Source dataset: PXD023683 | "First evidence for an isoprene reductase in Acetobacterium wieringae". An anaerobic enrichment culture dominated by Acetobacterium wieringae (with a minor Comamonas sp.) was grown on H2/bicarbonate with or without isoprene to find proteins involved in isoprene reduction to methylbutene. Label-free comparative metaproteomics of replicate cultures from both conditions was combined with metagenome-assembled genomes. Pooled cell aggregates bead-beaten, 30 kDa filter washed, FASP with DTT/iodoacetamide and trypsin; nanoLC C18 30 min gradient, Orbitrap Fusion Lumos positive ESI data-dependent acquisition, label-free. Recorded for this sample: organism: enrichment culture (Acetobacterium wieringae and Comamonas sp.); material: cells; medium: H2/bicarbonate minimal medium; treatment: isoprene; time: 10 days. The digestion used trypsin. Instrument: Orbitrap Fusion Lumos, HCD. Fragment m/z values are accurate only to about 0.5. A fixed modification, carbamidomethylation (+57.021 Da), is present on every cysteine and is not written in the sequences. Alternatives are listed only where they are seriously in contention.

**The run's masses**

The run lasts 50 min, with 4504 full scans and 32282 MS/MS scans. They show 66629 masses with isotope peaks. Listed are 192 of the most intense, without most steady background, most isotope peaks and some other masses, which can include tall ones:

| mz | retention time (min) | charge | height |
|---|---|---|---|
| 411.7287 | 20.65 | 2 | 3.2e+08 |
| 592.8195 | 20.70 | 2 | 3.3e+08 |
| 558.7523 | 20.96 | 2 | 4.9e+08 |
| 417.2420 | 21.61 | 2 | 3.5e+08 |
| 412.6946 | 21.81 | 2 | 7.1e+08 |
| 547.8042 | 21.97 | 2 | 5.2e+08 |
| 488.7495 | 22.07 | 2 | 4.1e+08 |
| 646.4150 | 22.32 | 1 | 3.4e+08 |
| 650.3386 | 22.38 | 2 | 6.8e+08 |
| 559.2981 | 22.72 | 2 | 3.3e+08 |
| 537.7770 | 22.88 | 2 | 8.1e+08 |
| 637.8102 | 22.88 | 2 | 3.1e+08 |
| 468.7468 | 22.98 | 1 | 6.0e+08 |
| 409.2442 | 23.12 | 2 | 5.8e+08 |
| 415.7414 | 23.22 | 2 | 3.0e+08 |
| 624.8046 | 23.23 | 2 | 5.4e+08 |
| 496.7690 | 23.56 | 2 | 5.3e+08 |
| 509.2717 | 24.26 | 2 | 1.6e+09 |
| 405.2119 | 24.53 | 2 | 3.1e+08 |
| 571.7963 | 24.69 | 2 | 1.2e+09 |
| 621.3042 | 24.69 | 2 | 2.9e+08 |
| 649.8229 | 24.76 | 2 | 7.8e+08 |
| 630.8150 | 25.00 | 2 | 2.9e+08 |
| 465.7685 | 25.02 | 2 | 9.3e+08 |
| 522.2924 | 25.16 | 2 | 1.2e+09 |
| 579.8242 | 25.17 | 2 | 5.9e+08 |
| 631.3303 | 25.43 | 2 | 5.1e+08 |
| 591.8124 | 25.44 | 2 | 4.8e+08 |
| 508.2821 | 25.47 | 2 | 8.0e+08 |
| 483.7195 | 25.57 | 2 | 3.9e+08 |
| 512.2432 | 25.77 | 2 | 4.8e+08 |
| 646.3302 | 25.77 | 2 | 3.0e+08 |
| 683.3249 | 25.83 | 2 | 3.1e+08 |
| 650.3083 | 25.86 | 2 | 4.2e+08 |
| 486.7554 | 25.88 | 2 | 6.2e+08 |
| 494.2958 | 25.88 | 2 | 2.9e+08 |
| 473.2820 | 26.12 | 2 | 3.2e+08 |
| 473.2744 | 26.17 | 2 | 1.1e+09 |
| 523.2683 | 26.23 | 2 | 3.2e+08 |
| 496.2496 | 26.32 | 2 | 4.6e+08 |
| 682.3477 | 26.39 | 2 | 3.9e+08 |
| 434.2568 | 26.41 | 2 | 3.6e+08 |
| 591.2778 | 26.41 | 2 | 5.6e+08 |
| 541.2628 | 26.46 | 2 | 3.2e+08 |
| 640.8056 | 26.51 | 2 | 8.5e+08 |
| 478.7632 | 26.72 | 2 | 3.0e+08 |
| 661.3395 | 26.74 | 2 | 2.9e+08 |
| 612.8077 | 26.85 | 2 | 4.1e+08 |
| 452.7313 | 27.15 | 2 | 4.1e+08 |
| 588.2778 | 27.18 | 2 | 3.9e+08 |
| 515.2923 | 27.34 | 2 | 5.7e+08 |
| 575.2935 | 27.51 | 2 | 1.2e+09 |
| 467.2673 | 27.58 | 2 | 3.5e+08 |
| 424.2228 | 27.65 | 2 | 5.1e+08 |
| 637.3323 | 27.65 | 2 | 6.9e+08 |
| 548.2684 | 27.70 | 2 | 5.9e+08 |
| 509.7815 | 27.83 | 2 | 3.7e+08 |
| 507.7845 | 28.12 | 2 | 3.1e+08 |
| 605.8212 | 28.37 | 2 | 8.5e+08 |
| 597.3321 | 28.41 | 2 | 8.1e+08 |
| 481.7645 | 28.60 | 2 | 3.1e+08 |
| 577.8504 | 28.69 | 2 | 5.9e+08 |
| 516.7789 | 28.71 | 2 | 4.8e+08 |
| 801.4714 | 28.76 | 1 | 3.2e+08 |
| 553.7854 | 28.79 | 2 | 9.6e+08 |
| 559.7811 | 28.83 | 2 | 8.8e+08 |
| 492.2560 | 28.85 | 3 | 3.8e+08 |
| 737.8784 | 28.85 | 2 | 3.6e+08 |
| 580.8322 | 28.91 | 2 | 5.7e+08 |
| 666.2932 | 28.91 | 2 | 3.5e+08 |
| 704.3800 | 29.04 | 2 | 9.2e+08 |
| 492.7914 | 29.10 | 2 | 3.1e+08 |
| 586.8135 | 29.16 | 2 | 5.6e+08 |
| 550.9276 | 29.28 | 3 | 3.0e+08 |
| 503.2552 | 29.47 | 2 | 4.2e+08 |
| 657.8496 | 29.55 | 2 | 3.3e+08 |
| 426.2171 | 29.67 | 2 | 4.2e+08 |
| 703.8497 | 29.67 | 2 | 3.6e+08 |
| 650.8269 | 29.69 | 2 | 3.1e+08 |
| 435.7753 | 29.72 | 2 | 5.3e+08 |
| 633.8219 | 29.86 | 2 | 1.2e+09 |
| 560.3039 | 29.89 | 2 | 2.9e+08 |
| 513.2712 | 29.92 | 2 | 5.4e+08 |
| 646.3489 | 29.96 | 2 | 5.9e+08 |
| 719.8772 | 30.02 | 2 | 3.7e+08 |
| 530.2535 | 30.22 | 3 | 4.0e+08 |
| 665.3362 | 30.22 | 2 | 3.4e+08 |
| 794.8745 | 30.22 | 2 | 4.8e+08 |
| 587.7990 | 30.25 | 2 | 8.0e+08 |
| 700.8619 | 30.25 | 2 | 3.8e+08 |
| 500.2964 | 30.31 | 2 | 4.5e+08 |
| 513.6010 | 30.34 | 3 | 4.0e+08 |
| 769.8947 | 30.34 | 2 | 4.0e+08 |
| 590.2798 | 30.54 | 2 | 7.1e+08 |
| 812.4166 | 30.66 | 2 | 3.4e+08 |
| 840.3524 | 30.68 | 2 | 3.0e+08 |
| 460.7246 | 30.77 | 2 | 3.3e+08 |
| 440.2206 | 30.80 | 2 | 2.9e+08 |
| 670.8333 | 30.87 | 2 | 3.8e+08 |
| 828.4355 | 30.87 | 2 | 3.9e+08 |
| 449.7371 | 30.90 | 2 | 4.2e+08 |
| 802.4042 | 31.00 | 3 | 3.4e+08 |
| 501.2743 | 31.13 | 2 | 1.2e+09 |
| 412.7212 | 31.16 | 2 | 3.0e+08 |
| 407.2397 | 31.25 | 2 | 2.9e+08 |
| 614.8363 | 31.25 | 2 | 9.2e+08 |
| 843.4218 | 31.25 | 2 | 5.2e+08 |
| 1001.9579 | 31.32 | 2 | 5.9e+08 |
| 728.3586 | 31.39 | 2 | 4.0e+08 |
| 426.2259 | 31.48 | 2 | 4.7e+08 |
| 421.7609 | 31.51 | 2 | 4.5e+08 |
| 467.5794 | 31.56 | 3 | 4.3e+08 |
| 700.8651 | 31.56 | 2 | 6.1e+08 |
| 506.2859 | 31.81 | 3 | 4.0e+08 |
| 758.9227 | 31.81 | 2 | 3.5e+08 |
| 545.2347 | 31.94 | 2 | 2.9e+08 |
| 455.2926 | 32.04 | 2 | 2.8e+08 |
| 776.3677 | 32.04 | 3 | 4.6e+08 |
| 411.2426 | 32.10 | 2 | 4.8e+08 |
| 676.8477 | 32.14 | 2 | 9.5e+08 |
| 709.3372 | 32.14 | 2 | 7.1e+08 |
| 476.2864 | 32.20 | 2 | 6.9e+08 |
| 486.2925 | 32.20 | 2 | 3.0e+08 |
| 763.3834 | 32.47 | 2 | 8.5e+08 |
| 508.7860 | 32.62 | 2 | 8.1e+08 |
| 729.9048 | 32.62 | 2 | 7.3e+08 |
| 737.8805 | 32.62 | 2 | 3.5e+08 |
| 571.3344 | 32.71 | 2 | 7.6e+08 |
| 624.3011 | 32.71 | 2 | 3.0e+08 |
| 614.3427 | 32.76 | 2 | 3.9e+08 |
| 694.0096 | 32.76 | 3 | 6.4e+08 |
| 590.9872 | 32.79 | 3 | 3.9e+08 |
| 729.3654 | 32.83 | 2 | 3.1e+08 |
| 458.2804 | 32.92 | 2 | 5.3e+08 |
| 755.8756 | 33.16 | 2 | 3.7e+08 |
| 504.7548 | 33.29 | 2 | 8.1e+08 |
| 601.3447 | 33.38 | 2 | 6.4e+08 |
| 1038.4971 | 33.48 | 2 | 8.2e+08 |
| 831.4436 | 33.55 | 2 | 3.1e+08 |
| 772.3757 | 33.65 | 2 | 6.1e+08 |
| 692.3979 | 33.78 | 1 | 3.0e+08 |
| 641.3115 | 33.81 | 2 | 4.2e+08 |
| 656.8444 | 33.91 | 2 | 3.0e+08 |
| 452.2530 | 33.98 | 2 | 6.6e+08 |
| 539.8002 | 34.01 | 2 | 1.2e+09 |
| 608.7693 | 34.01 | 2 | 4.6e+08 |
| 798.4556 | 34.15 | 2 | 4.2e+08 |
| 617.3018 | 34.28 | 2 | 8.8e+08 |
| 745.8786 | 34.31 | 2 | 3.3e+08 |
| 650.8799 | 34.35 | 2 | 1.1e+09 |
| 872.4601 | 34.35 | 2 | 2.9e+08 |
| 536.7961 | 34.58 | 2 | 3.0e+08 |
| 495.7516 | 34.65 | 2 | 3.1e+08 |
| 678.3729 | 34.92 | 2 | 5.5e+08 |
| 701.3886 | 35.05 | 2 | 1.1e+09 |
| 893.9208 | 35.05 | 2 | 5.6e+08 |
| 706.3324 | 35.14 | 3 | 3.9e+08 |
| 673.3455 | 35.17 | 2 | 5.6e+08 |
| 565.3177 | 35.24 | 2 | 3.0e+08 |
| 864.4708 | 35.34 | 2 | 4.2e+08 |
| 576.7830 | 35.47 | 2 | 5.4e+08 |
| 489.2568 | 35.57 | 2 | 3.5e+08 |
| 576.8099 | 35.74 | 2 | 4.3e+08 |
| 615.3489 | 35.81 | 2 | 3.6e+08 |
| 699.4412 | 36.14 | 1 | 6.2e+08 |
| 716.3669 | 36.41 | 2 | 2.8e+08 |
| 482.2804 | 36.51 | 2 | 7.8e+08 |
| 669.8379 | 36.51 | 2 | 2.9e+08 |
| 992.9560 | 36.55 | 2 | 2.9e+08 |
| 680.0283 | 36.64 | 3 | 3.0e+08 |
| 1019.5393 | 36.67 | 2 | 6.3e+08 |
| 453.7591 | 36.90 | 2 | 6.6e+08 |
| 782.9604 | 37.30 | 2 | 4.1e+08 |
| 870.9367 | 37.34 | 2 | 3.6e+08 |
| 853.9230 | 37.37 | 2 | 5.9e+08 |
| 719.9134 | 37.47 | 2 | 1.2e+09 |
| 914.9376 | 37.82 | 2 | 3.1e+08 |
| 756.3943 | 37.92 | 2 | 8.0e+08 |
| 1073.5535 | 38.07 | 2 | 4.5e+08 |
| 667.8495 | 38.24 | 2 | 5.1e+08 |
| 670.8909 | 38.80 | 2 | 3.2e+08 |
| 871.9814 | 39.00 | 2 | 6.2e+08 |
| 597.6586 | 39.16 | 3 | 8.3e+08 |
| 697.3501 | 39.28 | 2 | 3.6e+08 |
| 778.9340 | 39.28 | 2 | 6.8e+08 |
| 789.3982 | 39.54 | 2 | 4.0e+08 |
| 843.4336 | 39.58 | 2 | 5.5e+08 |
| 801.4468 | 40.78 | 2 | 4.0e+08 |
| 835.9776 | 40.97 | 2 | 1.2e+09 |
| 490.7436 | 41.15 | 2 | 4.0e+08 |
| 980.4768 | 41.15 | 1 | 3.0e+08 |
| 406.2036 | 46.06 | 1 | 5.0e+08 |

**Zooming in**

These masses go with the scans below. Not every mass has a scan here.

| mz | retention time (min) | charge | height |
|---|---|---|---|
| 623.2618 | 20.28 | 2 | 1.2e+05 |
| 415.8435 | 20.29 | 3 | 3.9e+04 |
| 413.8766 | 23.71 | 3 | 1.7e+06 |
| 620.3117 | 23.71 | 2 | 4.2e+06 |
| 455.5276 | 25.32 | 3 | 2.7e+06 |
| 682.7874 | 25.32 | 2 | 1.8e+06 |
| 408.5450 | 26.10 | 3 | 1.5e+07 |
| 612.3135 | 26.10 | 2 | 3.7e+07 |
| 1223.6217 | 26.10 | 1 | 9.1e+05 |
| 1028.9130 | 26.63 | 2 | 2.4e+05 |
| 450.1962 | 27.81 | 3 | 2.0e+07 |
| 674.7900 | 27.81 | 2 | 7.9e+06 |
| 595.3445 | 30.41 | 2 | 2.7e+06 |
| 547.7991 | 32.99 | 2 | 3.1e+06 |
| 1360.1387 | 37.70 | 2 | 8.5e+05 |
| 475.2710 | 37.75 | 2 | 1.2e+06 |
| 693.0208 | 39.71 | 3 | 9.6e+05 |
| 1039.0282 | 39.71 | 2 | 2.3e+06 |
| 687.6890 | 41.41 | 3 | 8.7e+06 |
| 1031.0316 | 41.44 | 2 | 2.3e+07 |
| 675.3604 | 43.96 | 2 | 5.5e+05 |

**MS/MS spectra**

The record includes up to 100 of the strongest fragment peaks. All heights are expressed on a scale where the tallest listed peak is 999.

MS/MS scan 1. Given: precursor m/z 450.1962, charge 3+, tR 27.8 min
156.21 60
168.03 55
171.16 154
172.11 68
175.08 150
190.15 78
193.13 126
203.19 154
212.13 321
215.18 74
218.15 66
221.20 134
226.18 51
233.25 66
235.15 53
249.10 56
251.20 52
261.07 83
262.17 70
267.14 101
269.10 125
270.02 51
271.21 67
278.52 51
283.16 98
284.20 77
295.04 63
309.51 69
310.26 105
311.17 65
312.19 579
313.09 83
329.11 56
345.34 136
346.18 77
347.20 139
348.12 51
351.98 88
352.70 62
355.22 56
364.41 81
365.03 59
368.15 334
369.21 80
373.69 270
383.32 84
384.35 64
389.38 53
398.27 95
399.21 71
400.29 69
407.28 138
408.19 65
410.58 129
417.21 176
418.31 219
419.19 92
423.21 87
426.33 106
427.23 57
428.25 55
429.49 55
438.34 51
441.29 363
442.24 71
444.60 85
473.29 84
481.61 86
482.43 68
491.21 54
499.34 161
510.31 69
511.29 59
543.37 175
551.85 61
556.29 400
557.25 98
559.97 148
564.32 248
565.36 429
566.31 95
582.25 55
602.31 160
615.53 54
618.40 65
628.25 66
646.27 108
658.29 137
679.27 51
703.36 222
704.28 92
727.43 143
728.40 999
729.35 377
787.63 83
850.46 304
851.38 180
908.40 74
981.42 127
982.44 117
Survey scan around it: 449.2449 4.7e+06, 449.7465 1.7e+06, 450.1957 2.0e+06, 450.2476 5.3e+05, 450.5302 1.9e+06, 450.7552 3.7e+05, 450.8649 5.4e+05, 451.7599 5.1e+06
Fragment annotation: y1 +R at 175.08 | y2 +H at 312.19 | y3 +E at 441.29 | y3^2+ at 221.20 | y4 +D at 556.29 | y5 +F at 703.36 | y6 +F at 850.46 | y7 +M at 981.42 | y7^2+ at 491.21 | y8^2+ +H at 559.97 | b3 +TEH at 368.15 | b4 +M at 499.34 | b5 +F at 646.27 | b7 +FD at 908.40 | y3-18 at 423.21 | b5-18 at 628.25 | a2 at 203.19 | b3 13C at 369.21 | y3 13C at 442.24 | y4 13C at 557.25 | y5 13C at 704.28 | y6 13C at 851.38
Possible sequences:
#1 TEHMFFDEHR - very strong

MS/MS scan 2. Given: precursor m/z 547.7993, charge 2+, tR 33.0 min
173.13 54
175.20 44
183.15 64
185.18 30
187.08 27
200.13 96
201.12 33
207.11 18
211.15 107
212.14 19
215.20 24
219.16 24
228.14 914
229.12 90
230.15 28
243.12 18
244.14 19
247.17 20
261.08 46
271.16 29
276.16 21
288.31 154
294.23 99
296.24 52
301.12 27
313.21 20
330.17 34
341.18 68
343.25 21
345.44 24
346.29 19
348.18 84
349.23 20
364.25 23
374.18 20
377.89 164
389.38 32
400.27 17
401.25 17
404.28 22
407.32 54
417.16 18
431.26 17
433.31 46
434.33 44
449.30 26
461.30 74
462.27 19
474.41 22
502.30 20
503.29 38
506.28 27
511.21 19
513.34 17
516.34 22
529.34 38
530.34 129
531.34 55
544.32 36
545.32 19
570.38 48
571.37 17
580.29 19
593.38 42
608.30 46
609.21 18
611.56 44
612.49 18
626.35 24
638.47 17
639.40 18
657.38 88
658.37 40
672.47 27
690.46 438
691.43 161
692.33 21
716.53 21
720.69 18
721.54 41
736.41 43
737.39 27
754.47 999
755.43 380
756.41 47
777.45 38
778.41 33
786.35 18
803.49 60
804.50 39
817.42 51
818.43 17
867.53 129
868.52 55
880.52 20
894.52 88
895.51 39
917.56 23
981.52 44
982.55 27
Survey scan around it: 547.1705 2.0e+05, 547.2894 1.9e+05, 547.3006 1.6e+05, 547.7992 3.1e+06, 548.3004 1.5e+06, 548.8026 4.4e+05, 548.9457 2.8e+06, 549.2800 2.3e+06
Fragment annotation: y2 +M(+15.99)K at 294.23 | y3 +I at 407.32 | y4 +Y at 570.38 | y5 +S at 657.38 | y6 +P at 754.47 | y6^2+ at 377.89 | y7 +I at 867.53 | y8 +N at 981.52 | b2 +LN at 228.14 | b3 +I at 341.18 | y2-18 at 276.16 | y6-18 at 736.41 | b2-17 at 211.15 | a2 at 200.13 | y4 13C at 571.37 | y5 13C at 658.37 | y6 13C at 755.43 | y7 13C at 868.52 | y8 13C at 982.55
Possible sequences:
#1 LNIPSYIM(+15.99)K - very strong

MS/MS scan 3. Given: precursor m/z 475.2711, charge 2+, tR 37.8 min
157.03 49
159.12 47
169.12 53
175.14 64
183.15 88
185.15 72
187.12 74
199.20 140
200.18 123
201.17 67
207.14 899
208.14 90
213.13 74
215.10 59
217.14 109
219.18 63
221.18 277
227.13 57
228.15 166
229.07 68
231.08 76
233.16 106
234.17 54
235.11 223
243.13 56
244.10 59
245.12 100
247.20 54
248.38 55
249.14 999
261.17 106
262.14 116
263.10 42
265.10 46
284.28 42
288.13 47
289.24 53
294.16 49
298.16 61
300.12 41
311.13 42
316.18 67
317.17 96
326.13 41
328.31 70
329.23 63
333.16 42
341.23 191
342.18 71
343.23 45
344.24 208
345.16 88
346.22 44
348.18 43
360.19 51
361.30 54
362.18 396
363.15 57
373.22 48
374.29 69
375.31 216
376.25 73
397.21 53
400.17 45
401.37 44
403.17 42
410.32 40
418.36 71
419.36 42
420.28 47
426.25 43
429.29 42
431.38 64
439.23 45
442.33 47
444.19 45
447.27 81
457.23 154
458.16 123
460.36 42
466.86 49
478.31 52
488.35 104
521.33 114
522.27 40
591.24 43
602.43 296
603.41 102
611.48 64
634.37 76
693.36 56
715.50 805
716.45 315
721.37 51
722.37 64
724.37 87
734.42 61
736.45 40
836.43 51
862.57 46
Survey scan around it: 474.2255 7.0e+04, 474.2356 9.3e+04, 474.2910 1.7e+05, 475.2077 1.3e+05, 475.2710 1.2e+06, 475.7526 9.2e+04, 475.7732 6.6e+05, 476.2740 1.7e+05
Fragment annotation: y2 +DK at 262.14 | y3 +L at 375.31 | y4 +I at 488.35 | y5 +N at 602.43 | y6 +L at 715.50 | y7 +F at 862.57 | b2 +SF at 235.11 | b3 +L at 348.18 | y2-17 at 245.12 | b2-18 at 217.14 | a2 at 207.14 | y3 13C at 376.25 | y5 13C at 603.41 | y6 13C at 716.45
Possible sequences:
#1 SFLNILDK - very strong

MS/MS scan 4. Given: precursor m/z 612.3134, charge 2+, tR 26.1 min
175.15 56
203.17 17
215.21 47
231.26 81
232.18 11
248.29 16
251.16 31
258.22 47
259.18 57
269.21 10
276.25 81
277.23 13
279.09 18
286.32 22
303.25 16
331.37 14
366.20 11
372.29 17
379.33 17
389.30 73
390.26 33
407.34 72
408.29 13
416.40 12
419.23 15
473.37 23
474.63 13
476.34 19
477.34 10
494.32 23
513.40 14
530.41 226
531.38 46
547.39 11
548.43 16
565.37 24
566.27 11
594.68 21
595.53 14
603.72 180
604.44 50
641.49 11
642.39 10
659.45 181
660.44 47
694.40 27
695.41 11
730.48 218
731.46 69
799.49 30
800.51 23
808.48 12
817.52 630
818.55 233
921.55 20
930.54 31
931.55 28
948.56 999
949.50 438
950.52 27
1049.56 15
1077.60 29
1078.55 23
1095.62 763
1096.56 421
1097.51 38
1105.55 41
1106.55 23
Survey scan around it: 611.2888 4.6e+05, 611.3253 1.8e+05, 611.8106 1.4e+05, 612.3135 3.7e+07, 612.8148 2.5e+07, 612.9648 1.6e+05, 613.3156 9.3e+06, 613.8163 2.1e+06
Fragment annotation: y1 +R at 175.15 | y4 +GLQ at 473.37 | y5 +G at 530.41 | y6 +E at 659.45 | y7 +A at 730.48 | y8 +S at 817.52 | y9 +M at 948.56 | y10 +F at 1095.62 | b2 +KF at 276.25 | b3 +M at 407.34 | b4 +S at 494.32 | b5 +A at 565.37 | b6 +E at 694.40 | b8 +GG at 808.48 | b9 +L at 921.55 | y2-17 at 286.32 | y8-18 at 799.49 | y9-18 at 930.54 | y10-18 at 1077.60 | b2-18 at 258.22 | b2-17 at 259.18 | b3-18 at 389.30 | p-18^2+ at 603.72 | b3 13C at 408.29 | y5 13C at 531.38 | b5 13C at 566.27 | y6 13C at 660.44 | b6 13C at 695.41 | y7 13C at 731.46 | y8 13C at 818.55 | y9 13C at 949.50 | y10 13C at 1096.56
Possible sequences:
#1 KFMSAEGGLQR - very strong

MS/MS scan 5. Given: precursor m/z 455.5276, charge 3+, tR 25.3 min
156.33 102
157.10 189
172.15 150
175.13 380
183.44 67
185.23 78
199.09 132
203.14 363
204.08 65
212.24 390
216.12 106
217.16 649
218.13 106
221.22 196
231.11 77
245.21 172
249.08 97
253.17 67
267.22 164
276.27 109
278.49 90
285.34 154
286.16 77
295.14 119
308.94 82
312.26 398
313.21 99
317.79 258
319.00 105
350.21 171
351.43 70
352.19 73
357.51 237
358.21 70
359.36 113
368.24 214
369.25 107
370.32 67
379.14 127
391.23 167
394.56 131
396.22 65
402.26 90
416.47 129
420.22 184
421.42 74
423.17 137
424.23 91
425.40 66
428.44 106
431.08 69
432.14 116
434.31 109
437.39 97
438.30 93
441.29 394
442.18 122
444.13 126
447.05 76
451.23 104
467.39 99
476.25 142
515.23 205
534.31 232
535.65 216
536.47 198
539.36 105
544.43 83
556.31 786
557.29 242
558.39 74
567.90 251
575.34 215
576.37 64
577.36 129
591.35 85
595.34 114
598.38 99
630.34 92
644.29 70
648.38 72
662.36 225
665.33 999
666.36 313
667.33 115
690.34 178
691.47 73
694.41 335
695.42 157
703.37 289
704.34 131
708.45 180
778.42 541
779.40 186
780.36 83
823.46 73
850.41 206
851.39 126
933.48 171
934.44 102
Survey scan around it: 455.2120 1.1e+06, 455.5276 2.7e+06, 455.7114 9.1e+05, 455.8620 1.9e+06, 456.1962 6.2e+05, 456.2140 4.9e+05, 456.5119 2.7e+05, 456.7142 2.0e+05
Relative to scan 1, the neutral mass is about 15.99 Da heavier. The peaks in common include scan 1's b3, y1, y2, y3, y4, y5 and y6. Moved by the same mass, divided by the ion's charge: that scan's b4 to 515.23, b5 to 662.36, y8^2+ to 567.90.
Fragment annotation: y1 +R at 175.13 | y2 +H at 312.26 | y3 +E at 441.29 | y4 +D at 556.31 | y5 +F at 703.37 | y5^2+ at 352.19 | y6 +F at 850.41 | y8^2+ +HM(+15.99) at 567.90 | b2 +TE at 231.11 | b3 +H at 368.24 | b4 +M(+15.99) at 515.23 | b5 +F at 662.36 | b3-18 at 350.21 | b5-18 at 644.29 | b6-18^2+ at 396.22 | a2 at 203.14 | y3 13C at 442.18 | y4 13C at 557.29 | y5 13C at 704.34 | y6 13C at 851.39
Possible sequences:
#1 TEHM(+15.99)FFDEHR - very strong

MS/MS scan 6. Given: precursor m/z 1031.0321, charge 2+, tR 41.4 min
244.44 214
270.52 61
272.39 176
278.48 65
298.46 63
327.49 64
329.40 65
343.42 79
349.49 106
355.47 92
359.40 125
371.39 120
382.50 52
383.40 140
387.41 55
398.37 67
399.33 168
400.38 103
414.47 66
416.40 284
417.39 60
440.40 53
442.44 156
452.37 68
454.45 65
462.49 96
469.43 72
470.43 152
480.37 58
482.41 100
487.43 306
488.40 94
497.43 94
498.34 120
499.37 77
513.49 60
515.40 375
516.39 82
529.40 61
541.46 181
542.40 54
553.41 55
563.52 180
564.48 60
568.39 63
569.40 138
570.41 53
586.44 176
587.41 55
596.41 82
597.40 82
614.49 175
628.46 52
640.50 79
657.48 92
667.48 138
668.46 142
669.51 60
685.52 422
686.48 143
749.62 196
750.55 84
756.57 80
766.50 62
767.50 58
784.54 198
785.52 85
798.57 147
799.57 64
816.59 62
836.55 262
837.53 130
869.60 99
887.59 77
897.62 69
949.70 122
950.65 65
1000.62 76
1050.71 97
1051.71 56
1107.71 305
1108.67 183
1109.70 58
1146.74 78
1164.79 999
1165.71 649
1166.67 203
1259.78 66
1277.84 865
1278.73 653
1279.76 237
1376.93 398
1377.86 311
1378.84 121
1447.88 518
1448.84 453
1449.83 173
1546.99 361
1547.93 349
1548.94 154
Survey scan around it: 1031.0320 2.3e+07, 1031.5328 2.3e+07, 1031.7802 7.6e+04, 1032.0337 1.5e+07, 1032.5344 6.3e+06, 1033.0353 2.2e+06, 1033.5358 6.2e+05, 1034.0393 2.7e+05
Fragment annotation: y2 +MK at 278.48 | y3 +A at 349.49 | y4 +L at 462.49 | y5 +T at 563.52 | y7 +GE at 749.62 | y8 +S at 836.55 | y9 +L at 949.70 | y10 +T at 1050.71 | y11 +G at 1107.71 | y12 +G at 1164.79 | y13 +I at 1277.84 | y14 +V at 1376.93 | y15 +A at 1447.88 | y16 +V at 1546.99 | b3 +DQD at 359.40 | b4 +G at 416.40 | b5 +V at 515.40 | b6 +V at 614.49 | b7 +A at 685.52 | b8 +V at 784.54 | b9 +I at 897.62 | y12-18 at 1146.74 | y13-18 at 1259.78 | b4-18 at 398.37 | b4-17 at 399.33 | b5-18 at 497.43 | b5-17 at 498.34 | b6-18 at 596.41 | b6-17 at 597.40 | b7-18 at 667.48 | b7-17 at 668.46 | b8-18 at 766.50 | a5 at 487.43 | a6 at 586.44 | a7 at 657.48 | a8 at 756.57 | a9 at 869.60 | b4 13C at 417.39 | b5 13C at 516.39 | y5 13C at 564.48 | b7-17 13C at 669.51 | b7 13C at 686.48 | y7 13C at 750.55 | b8 13C at 785.52 | y8 13C at 837.53 | y9 13C at 950.65 | y10 13C at 1051.71 | y11 13C at 1108.67 | y12 13C at 1165.71 | y13 13C at 1278.73 | y14 13C at 1377.86 | y15 13C at 1448.84 | y16 13C at 1547.93
Possible sequences:
#1 DQDGVVAVIGGTLSGETLAMK - very strong

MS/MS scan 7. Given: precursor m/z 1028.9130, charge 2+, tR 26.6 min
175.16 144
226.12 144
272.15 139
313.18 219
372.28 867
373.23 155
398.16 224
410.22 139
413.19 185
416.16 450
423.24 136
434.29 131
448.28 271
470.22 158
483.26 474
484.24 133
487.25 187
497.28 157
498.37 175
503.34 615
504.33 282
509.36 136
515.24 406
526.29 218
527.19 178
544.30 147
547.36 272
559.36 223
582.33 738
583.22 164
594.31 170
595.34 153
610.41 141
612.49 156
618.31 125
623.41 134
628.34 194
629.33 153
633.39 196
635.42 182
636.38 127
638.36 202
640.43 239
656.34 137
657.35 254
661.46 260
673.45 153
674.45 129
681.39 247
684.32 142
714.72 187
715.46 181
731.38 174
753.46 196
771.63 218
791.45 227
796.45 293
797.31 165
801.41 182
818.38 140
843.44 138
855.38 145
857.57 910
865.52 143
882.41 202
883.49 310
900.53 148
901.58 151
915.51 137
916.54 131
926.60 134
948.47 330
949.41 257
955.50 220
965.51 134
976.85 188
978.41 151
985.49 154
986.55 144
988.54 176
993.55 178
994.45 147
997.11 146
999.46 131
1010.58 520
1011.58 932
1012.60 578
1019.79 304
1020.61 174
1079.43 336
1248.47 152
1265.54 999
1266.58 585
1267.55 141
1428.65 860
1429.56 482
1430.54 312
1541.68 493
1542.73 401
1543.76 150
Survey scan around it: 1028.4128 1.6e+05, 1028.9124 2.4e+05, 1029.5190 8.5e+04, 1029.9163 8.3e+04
Fragment annotation: y1 +R at 175.16 | y4 +GSD at 434.29 | y5 +C at 594.31 | y6 +H at 731.38 | y7 +S at 818.38 | y8 +C at 978.41 | y9 +T at 1079.43 | y11 +GE at 1265.54 | y11^2+ at 633.39 | y12 +Y at 1428.65 | y13 +L at 1541.68 | b5 at 416.16 | b6 +V at 515.24 | b7 +L at 628.34 | b8 +Y at 791.45 | y2-18 at 272.15 | y11-17 at 1248.47 | b5-18 at 398.16 | b6-18 at 497.28 | b7-18 at 610.41 | a6 at 487.25 | p-18^2+ at 1019.79 | y11 13C at 1266.58 | y12 13C at 1429.56 | y13 13C at 1542.73
Possible sequences:
#1 DGGGEVLYGETCSHCGSDR isolated at M+1 - very strong

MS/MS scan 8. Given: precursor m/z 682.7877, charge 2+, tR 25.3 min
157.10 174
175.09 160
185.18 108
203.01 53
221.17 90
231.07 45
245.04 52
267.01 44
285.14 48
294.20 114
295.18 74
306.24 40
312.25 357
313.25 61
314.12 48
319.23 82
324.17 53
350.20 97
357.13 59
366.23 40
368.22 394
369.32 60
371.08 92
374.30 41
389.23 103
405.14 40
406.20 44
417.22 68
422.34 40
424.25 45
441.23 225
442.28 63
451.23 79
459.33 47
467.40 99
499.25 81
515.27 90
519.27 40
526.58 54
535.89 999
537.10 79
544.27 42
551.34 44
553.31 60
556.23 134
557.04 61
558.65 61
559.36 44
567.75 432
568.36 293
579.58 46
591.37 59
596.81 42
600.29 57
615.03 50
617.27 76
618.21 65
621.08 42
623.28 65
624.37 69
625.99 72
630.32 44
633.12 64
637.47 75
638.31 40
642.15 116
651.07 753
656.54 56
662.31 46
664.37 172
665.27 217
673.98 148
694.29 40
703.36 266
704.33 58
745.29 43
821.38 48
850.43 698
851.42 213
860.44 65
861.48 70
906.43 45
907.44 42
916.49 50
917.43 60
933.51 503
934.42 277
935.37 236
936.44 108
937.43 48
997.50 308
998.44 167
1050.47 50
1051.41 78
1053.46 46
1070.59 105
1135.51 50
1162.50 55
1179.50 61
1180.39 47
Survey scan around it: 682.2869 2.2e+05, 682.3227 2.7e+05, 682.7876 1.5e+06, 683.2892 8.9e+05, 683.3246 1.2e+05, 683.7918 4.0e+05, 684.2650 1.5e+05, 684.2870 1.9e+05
Same neutral mass as scan 5, at another charge and at about the same time. Shared peaks include scan 5's b5, y1, y2, y3, y4, y5, y6 and y8^2+.
Fragment annotation: y1 +R at 175.09 | y2 +H at 312.25 | y3 +E at 441.23 | y4 +D at 556.23 | y5 +F at 703.36 | y6 +F at 850.43 | y7 +M(+15.99) at 997.50 | y7^2+ at 499.25 | y8^2+ +H at 567.75 | b2 +TE at 231.07 | b3 +H at 368.22 | b4 +M(+15.99) at 515.27 | b5 +F at 662.31 | b8 +FDE at 1053.46 | y1-18 at 157.10 | y2-18 at 294.20 | y3-17 at 424.25 | b3-18 at 350.20 | b7-18 at 906.43 | a9 at 1162.50 | p-18^2+ at 673.98 | b3 13C at 369.32 | y3 13C at 442.28 | y4 13C at 557.04 | y5 13C at 704.33 | y6 13C at 851.42 | y7 13C at 998.44
Possible sequences:
#1 TEHM(+15.99)FFDEHR - very strong

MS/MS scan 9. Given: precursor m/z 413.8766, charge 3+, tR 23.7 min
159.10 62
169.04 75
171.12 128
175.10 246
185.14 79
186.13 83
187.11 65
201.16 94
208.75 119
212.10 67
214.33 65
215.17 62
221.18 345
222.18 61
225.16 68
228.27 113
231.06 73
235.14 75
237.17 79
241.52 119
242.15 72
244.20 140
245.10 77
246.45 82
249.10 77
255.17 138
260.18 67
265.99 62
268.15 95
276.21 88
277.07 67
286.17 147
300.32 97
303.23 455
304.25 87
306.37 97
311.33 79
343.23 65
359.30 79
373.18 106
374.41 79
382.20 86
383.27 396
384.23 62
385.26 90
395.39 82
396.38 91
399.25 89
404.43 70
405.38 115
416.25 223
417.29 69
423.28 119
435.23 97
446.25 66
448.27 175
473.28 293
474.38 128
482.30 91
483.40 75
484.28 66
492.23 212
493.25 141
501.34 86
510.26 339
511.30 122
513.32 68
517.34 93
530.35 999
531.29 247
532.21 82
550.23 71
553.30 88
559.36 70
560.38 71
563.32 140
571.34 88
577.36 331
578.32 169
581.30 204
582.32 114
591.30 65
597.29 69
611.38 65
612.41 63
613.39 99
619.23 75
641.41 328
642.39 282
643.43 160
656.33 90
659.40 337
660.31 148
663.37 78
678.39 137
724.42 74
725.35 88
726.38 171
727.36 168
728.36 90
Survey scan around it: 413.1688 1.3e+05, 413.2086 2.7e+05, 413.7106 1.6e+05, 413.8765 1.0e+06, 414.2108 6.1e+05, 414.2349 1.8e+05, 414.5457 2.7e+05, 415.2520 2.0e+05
Compared with scan 4, this peptide measures about 16.00 Da heavier. The peaks in common include scan 4's b2, y1, y4, y5 and y6. Shifted by that mass: scan 4's b3 to 423.28, b4 to 510.26, b5 to 581.30.
Fragment annotation: y1 +R at 175.10 | y2 +Q at 303.23 | y3 +L at 416.25 | y4 +G at 473.28 | y5 +G at 530.35 | y6 +E at 659.40 | b2 +KF at 276.21 | b3 +M(+15.99) at 423.28 | b4 +S at 510.26 | b5 +A at 581.30 | y2-17 at 286.17 | y3-17 at 399.25 | b4-18 at 492.23 | b5-18 at 563.32 | y3 13C at 417.29 | y4 13C at 474.38 | b4 13C at 511.30 | y5 13C at 531.29 | y6 13C at 660.31
Possible sequences:
#1 KFM(+15.99)SAEGGLQR - very strong

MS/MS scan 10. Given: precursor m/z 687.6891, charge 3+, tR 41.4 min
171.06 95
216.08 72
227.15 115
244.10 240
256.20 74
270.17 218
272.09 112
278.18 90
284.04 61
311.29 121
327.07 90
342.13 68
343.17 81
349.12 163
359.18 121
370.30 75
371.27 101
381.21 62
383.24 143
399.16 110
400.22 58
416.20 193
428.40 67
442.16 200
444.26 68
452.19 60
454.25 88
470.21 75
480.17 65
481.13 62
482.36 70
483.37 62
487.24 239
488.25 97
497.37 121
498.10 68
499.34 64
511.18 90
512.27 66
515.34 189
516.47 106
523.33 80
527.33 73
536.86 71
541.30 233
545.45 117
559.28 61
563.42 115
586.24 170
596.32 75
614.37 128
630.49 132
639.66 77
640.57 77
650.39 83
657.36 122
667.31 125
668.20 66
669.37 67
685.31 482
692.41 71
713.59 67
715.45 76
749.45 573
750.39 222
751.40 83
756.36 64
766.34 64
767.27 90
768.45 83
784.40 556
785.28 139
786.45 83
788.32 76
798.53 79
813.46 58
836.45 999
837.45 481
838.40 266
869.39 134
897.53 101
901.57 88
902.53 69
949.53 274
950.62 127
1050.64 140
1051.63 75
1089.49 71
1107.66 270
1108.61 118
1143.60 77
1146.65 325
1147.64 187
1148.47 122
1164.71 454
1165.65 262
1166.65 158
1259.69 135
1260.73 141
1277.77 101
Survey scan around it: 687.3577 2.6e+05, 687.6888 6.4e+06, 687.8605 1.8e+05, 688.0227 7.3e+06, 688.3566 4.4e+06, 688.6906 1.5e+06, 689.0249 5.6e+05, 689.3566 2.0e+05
Same neutral mass as scan 6, in a different charge state and at about the same time. Shared peaks include scan 6's y5, y7, y8, y9, y10, y11, y12 and y13.
Fragment annotation: y2 +MK at 278.18 | y3 +A at 349.12 | y5 +TL at 563.42 | y6 +E at 692.41 | y7 +G at 749.45 | y8 +S at 836.45 | y9 +L at 949.53 | y10 +T at 1050.64 | y11 +G at 1107.66 | y12 +G at 1164.71 | y13 +I at 1277.77 | b2 +DQ at 244.10 | b3 +D at 359.18 | b4 +G at 416.20 | b5 +V at 515.34 | b6 +V at 614.37 | b7 +A at 685.31 | b8 +V at 784.40 | b9 +I at 897.53 | y4-18 at 444.26 | y13-18 at 1259.69 | y13-17 at 1260.73 | y13-18^2+ at 630.49 | y15-18^2+ at 715.45 | b3-17 at 342.13 | b4-17 at 399.16 | b6-18 at 596.32 | b7-18 at 667.31 | b8-18 at 766.34 | a2 at 216.08 | a5 at 487.24 | b11-18^2+ or b5-18 at 497.37 | b7-18 13C at 668.20 | y7 13C at 750.39 | b8 13C at 785.28 | y8 13C at 837.45 | y9 13C at 950.62 | y10 13C at 1051.63 | y11 13C at 1108.61 | y12 13C at 1165.65
Possible sequences:
#1 DQDGVVAVIGGTLSGETLAMK - very strong

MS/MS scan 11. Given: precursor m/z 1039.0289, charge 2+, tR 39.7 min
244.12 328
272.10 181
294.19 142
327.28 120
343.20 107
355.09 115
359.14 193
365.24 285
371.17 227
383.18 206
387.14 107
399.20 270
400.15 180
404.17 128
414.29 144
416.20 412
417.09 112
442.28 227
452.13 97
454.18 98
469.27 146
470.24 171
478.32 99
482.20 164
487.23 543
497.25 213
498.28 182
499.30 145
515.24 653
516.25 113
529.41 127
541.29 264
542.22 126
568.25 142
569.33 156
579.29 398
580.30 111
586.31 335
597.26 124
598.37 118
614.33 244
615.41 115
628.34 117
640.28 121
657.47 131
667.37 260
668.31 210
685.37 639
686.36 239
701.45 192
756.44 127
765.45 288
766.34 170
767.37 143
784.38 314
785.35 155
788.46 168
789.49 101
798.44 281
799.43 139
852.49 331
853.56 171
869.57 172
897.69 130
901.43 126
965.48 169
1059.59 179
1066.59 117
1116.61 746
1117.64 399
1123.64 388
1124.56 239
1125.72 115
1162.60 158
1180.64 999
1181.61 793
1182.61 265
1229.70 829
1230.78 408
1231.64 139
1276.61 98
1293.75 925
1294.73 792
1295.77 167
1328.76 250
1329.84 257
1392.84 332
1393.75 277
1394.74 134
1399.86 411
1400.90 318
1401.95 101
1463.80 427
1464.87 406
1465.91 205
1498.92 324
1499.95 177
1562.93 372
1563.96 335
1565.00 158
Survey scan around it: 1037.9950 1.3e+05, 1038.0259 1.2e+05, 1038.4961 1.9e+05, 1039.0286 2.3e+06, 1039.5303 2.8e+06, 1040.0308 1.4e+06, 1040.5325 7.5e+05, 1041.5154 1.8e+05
Against scan 6, this peptide measures about 15.99 Da heavier. Recurring here: scan 6's b3, b4, b5, b6, b7 and b8. Shifted by that mass: scan 6's y2 to 294.19, y3 to 365.24, y4 to 478.32, y5 to 579.29, y7 to 765.45.
Fragment annotation: y2 +M(+15.99)K at 294.19 | y3 +A at 365.24 | y4 +L at 478.32 | y5 +T at 579.29 | y7 +GE at 765.45 | y8 +S at 852.49 | y9 +L at 965.48 | y10 +T at 1066.59 | y11 +G at 1123.64 | y12 +G at 1180.64 | y13 +I at 1293.75 | y14 +V at 1392.84 | y15 +A at 1463.80 | y16 +V at 1562.93 | b2 +DQ at 244.12 | b3 +D at 359.14 | b4 +G at 416.20 | b5 +V at 515.24 | b6 +V at 614.33 | b7 +A at 685.37 | b8 +V at 784.38 | b16 at 1498.92 | y12-18 at 1162.60 | b4-17 at 399.20 | b5-18 at 497.25 | b6-17 at 597.26 | b7-18 at 667.37 | a5 at 487.23 | a6 at 586.31 | a7 at 657.47 | a8 at 756.44 | a9 at 869.57 | b4 13C at 417.09 | b5 13C at 516.25 | y5 13C at 580.30 | b6 13C at 615.41 | b7 13C at 686.36 | b8 13C at 785.35 | y8 13C at 853.56 | y11 13C at 1124.56 | y12 13C at 1181.61 | y13 13C at 1294.73 | y14 13C at 1393.75 | y15 13C at 1464.87 | b16 13C at 1499.95 | y16 13C at 1563.96
Possible sequences:
#1 DQDGVVAVIGGTLSGETLAM(+15.99)K - very strong

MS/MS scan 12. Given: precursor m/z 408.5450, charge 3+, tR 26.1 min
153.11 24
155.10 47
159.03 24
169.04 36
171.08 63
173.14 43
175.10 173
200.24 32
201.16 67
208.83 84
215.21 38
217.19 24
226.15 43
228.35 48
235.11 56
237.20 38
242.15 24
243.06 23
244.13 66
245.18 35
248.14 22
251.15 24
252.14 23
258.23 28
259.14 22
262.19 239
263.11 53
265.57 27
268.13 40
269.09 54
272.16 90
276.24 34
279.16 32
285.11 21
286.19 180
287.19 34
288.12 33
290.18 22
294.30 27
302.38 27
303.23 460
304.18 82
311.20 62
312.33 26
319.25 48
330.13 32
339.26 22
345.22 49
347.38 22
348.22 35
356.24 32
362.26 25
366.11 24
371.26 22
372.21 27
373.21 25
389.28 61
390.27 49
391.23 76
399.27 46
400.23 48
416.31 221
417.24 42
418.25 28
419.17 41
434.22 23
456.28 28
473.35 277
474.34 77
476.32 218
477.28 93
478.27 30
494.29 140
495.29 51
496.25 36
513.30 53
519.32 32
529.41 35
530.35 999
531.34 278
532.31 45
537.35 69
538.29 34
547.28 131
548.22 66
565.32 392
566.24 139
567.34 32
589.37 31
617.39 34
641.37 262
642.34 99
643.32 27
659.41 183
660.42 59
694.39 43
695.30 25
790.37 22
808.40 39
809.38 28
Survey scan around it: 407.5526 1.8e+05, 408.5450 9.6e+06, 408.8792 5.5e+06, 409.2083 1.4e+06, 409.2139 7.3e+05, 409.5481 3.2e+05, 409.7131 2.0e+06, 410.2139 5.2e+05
The same neutral mass as scan 4, at another charge and at about the same time. Shared peaks include that scan's b4, b5, b6, b8, y1, y4, y5 and y6.
Fragment annotation: y1 +R at 175.10 | y2 +Q at 303.23 | y3 +L at 416.31 | y3^2+ at 208.83 | y4 +G at 473.35 | y5 +G at 530.35 | y6 +E at 659.41 | b2 +KF at 276.24 | b4 +MS at 494.29 | b5 +A at 565.32 | b6 +E at 694.39 | b8 +GG at 808.40 | y2-17 at 286.19 | y6-18 at 641.37 | b4-18 at 476.32 | b5-18 at 547.28 | y3 13C at 417.24 | y4 13C at 474.34 | b4 13C at 495.29 | y5 13C at 531.34 | b5 13C at 566.24 | y6-18 13C at 642.34 | y6 13C at 660.42 | b6 13C at 695.30
Possible sequences:
#1 KFMSAEGGLQR - very strong

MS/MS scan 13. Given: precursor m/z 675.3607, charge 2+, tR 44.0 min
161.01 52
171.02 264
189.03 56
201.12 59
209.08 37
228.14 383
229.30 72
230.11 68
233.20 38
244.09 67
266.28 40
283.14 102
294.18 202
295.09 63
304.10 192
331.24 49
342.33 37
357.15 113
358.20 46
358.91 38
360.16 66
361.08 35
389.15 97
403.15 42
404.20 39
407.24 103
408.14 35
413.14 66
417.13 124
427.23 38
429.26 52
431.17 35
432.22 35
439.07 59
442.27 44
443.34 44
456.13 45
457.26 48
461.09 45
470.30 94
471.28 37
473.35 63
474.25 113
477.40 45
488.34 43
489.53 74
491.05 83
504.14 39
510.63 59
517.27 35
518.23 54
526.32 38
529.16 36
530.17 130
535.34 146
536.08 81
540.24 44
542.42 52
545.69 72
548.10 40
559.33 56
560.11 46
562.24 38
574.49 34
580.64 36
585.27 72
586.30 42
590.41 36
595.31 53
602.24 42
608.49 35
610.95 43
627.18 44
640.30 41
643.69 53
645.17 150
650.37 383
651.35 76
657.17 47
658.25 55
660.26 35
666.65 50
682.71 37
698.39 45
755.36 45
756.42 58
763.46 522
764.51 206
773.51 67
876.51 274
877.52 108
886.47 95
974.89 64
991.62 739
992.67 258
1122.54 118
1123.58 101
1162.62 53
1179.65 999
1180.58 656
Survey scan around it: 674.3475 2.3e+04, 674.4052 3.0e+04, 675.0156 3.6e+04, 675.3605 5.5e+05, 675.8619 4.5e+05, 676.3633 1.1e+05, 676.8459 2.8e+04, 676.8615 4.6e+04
Fragment annotation: y2 +FK at 294.18 | y3 +I at 407.24 | y4 +Q at 535.34 | y5 +D at 650.37 | y6 +I at 763.46 | y7 +I at 876.51 | y8 +D at 991.62 | y9 +M at 1122.54 | y10 +G at 1179.65 | b2 +AV at 171.02 | b3 +G at 228.14 | b5 +MD at 474.25 | y4-18 at 517.27 | y10-17 at 1162.62 | b5-18 at 456.13 | a4 at 331.24 | a6 at 559.33 | y3 13C at 408.14 | y5 13C at 651.35 | y6 13C at 764.51 | y7 13C at 877.52 | y8 13C at 992.67 | y9 13C at 1123.58 | y10 13C at 1180.58
Possible sequences:
#1 AVGMDIIDQIFK - very strong

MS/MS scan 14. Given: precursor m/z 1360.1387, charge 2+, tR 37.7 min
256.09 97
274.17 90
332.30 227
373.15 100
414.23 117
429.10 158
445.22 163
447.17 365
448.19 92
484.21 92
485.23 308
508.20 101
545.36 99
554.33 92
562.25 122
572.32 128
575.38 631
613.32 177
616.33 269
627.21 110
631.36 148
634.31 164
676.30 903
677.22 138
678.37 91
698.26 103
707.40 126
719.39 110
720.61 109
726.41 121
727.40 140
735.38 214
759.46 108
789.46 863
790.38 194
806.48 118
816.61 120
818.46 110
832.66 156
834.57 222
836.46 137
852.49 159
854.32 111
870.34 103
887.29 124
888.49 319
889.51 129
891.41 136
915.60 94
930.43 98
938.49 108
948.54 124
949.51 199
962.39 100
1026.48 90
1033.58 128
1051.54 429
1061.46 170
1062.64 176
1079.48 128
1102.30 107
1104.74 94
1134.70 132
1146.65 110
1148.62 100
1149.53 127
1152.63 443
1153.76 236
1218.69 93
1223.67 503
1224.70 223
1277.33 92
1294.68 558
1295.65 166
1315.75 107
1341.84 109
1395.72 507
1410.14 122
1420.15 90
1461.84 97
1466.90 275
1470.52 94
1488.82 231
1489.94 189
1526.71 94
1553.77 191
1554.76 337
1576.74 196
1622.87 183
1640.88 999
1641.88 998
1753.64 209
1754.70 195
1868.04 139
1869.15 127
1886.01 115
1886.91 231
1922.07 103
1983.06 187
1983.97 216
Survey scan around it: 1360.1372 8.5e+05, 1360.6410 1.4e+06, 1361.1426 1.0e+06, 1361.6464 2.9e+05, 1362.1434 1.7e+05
Fragment annotation: y3 +QGK at 332.30 | y4 +D at 447.17 | y6 +GA at 575.38 | y7 +T at 676.30 | y8 +L at 789.46 | y9 +V at 888.49 | y10 +Y at 1051.54 | y11 +T at 1152.63 | y12 +A at 1223.67 | y13 +A at 1294.68 | y14 +T at 1395.72 | y15 +A at 1466.90 | y16 +S at 1553.77 | y17 +S at 1640.88 | y19 +NI at 1868.04 | y20 +D at 1983.06 | b3 +GDT at 274.17 | b9 at 852.49 | b11 +NI at 1079.48 | y10-18 at 1033.58 | y17-18 at 1622.87 | b3-18 at 256.09 | b6-18 at 485.23 | b7-18 at 572.32 | b8-18 at 719.39 | b11-18 at 1061.46 | b12-17 at 1149.53 | a7 at 562.25 | a10 at 938.49 | y4 13C at 448.19 | y7 13C at 677.22 | y8 13C at 790.38 | y9 13C at 889.51 | y11 13C at 1153.76 | y12 13C at 1224.70 | y13 13C at 1295.65 | y17 13C at 1641.88 | y19 13C at 1869.15 | y20 13C at 1983.97
Possible sequences:
#1 GDTATGSFDNISSATAATYVLTGADQGK - very strong

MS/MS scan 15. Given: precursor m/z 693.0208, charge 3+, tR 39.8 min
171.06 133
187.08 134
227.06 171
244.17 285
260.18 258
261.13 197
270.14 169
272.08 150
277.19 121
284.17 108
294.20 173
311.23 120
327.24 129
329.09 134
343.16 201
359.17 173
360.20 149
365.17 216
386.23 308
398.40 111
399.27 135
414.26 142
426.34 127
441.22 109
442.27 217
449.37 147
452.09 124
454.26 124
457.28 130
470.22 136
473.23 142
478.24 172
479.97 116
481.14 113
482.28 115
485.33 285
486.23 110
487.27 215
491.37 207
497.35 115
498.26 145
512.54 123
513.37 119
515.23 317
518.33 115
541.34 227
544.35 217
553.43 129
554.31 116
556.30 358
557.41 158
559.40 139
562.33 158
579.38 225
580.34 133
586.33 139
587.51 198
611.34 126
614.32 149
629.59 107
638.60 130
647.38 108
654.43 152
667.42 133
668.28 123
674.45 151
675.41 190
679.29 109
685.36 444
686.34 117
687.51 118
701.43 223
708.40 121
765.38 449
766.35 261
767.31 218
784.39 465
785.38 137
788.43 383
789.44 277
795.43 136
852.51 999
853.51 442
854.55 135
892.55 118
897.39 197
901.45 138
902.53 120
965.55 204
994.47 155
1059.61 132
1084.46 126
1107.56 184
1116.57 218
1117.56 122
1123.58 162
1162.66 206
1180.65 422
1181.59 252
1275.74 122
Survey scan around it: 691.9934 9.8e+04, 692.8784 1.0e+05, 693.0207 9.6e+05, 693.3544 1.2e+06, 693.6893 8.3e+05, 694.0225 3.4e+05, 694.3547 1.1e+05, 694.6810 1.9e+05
The same neutral mass as scan 11, at another charge and at about the same time. Recurring here: that scan's y3, y4, y5, y7, y8, y9, y11 and y12.
Fragment annotation: y2 +M(+15.99)K at 294.20 | y3 +A at 365.17 | y4 +L at 478.24 | y5 +T at 579.38 | y6 +E at 708.40 | y7 +G at 765.38 | y8 +S at 852.51 | y9 +L at 965.55 | y11 +GT at 1123.58 | y12 +G at 1180.65 | y13^2+ +I at 647.38 | b2 +DQ at 244.17 | b3 +D at 359.17 | b5 +GV at 515.23 | b6 +V at 614.32 | b8 +AV at 784.39 | b12^2+ at 556.30 | b19^2+ at 892.55 | y2-17 at 277.19 | b5-17 at 498.26 | a5 at 487.27 | a6 at 586.33 | y11^2+ or y5-17 at 562.33 | b7 or b15^2+ at 685.36 | y7 13C at 766.35 | b8 13C at 785.38 | y8 13C at 853.51 | y12 13C at 1181.59
Possible sequences:
#1 DQDGVVAVIGGTLSGETLAM(+15.99)K - very strong

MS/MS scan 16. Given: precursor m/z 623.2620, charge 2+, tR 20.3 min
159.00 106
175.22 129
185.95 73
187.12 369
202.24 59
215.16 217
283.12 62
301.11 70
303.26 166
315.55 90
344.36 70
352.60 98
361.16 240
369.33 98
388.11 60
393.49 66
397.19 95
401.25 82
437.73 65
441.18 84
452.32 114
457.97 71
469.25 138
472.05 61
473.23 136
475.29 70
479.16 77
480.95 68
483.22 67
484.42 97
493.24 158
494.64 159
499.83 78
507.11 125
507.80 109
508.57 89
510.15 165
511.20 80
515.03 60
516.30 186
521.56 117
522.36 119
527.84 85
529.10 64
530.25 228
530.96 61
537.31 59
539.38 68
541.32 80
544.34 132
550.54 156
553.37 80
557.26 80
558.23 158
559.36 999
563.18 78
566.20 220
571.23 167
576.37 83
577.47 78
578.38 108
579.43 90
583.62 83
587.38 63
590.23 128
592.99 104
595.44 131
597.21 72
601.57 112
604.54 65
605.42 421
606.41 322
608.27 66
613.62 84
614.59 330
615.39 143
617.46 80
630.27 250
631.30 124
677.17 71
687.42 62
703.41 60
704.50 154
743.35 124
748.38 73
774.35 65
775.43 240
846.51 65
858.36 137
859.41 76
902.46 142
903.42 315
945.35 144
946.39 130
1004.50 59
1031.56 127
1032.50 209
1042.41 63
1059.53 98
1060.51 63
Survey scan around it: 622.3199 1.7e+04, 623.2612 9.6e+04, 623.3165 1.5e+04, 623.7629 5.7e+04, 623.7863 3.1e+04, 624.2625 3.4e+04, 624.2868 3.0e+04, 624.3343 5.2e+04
Fragment annotation: y4 at 493.24 | y5 +H at 630.27 | y6 +I at 743.35 | y7 +D at 858.36 | y8 +S at 945.35 | y8^2+ at 473.23 | y9 +N at 1059.53 | y9^2+ at 530.25 | b2 +DA at 187.12 | b3 +N at 301.11 | b4 +S at 388.11 | y9-17 at 1042.41 | b3-18 at 283.12 | a2 at 159.00 | p-18^2+ at 614.59 | y5 13C at 631.30 | y7 13C at 859.41 | y9 13C at 1060.51
Possible sequences:
#1 DANSDIHCGEK - very strong

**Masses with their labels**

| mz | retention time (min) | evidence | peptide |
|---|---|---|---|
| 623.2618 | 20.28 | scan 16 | DANSDIHCGEK |
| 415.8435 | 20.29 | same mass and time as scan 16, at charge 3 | DANSDIHCGEK |
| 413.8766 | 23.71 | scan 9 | KFM(+15.99)SAEGGLQR |
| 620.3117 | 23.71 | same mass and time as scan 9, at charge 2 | KFM(+15.99)SAEGGLQR |
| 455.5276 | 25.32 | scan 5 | TEHM(+15.99)FFDEHR |
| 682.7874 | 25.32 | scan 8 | TEHM(+15.99)FFDEHR |
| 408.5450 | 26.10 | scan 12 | KFMSAEGGLQR |
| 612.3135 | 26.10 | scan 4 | KFMSAEGGLQR |
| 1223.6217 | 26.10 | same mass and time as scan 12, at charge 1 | KFMSAEGGLQR |
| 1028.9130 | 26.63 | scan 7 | DGGGEVLYGETCSHCGSDR isolated at M+1 |
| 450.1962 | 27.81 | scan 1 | TEHMFFDEHR |
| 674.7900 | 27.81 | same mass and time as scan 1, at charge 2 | TEHMFFDEHR |
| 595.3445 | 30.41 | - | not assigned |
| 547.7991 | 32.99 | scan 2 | LNIPSYIM(+15.99)K |
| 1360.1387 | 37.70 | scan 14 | GDTATGSFDNISSATAATYVLTGADQGK |
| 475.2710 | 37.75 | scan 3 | SFLNILDK |
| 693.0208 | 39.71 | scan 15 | DQDGVVAVIGGTLSGETLAM(+15.99)K |
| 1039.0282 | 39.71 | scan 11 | DQDGVVAVIGGTLSGETLAM(+15.99)K |
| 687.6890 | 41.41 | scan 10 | DQDGVVAVIGGTLSGETLAMK |
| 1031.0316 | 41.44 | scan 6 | DQDGVVAVIGGTLSGETLAMK |
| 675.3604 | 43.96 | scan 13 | AVGMDIIDQIFK |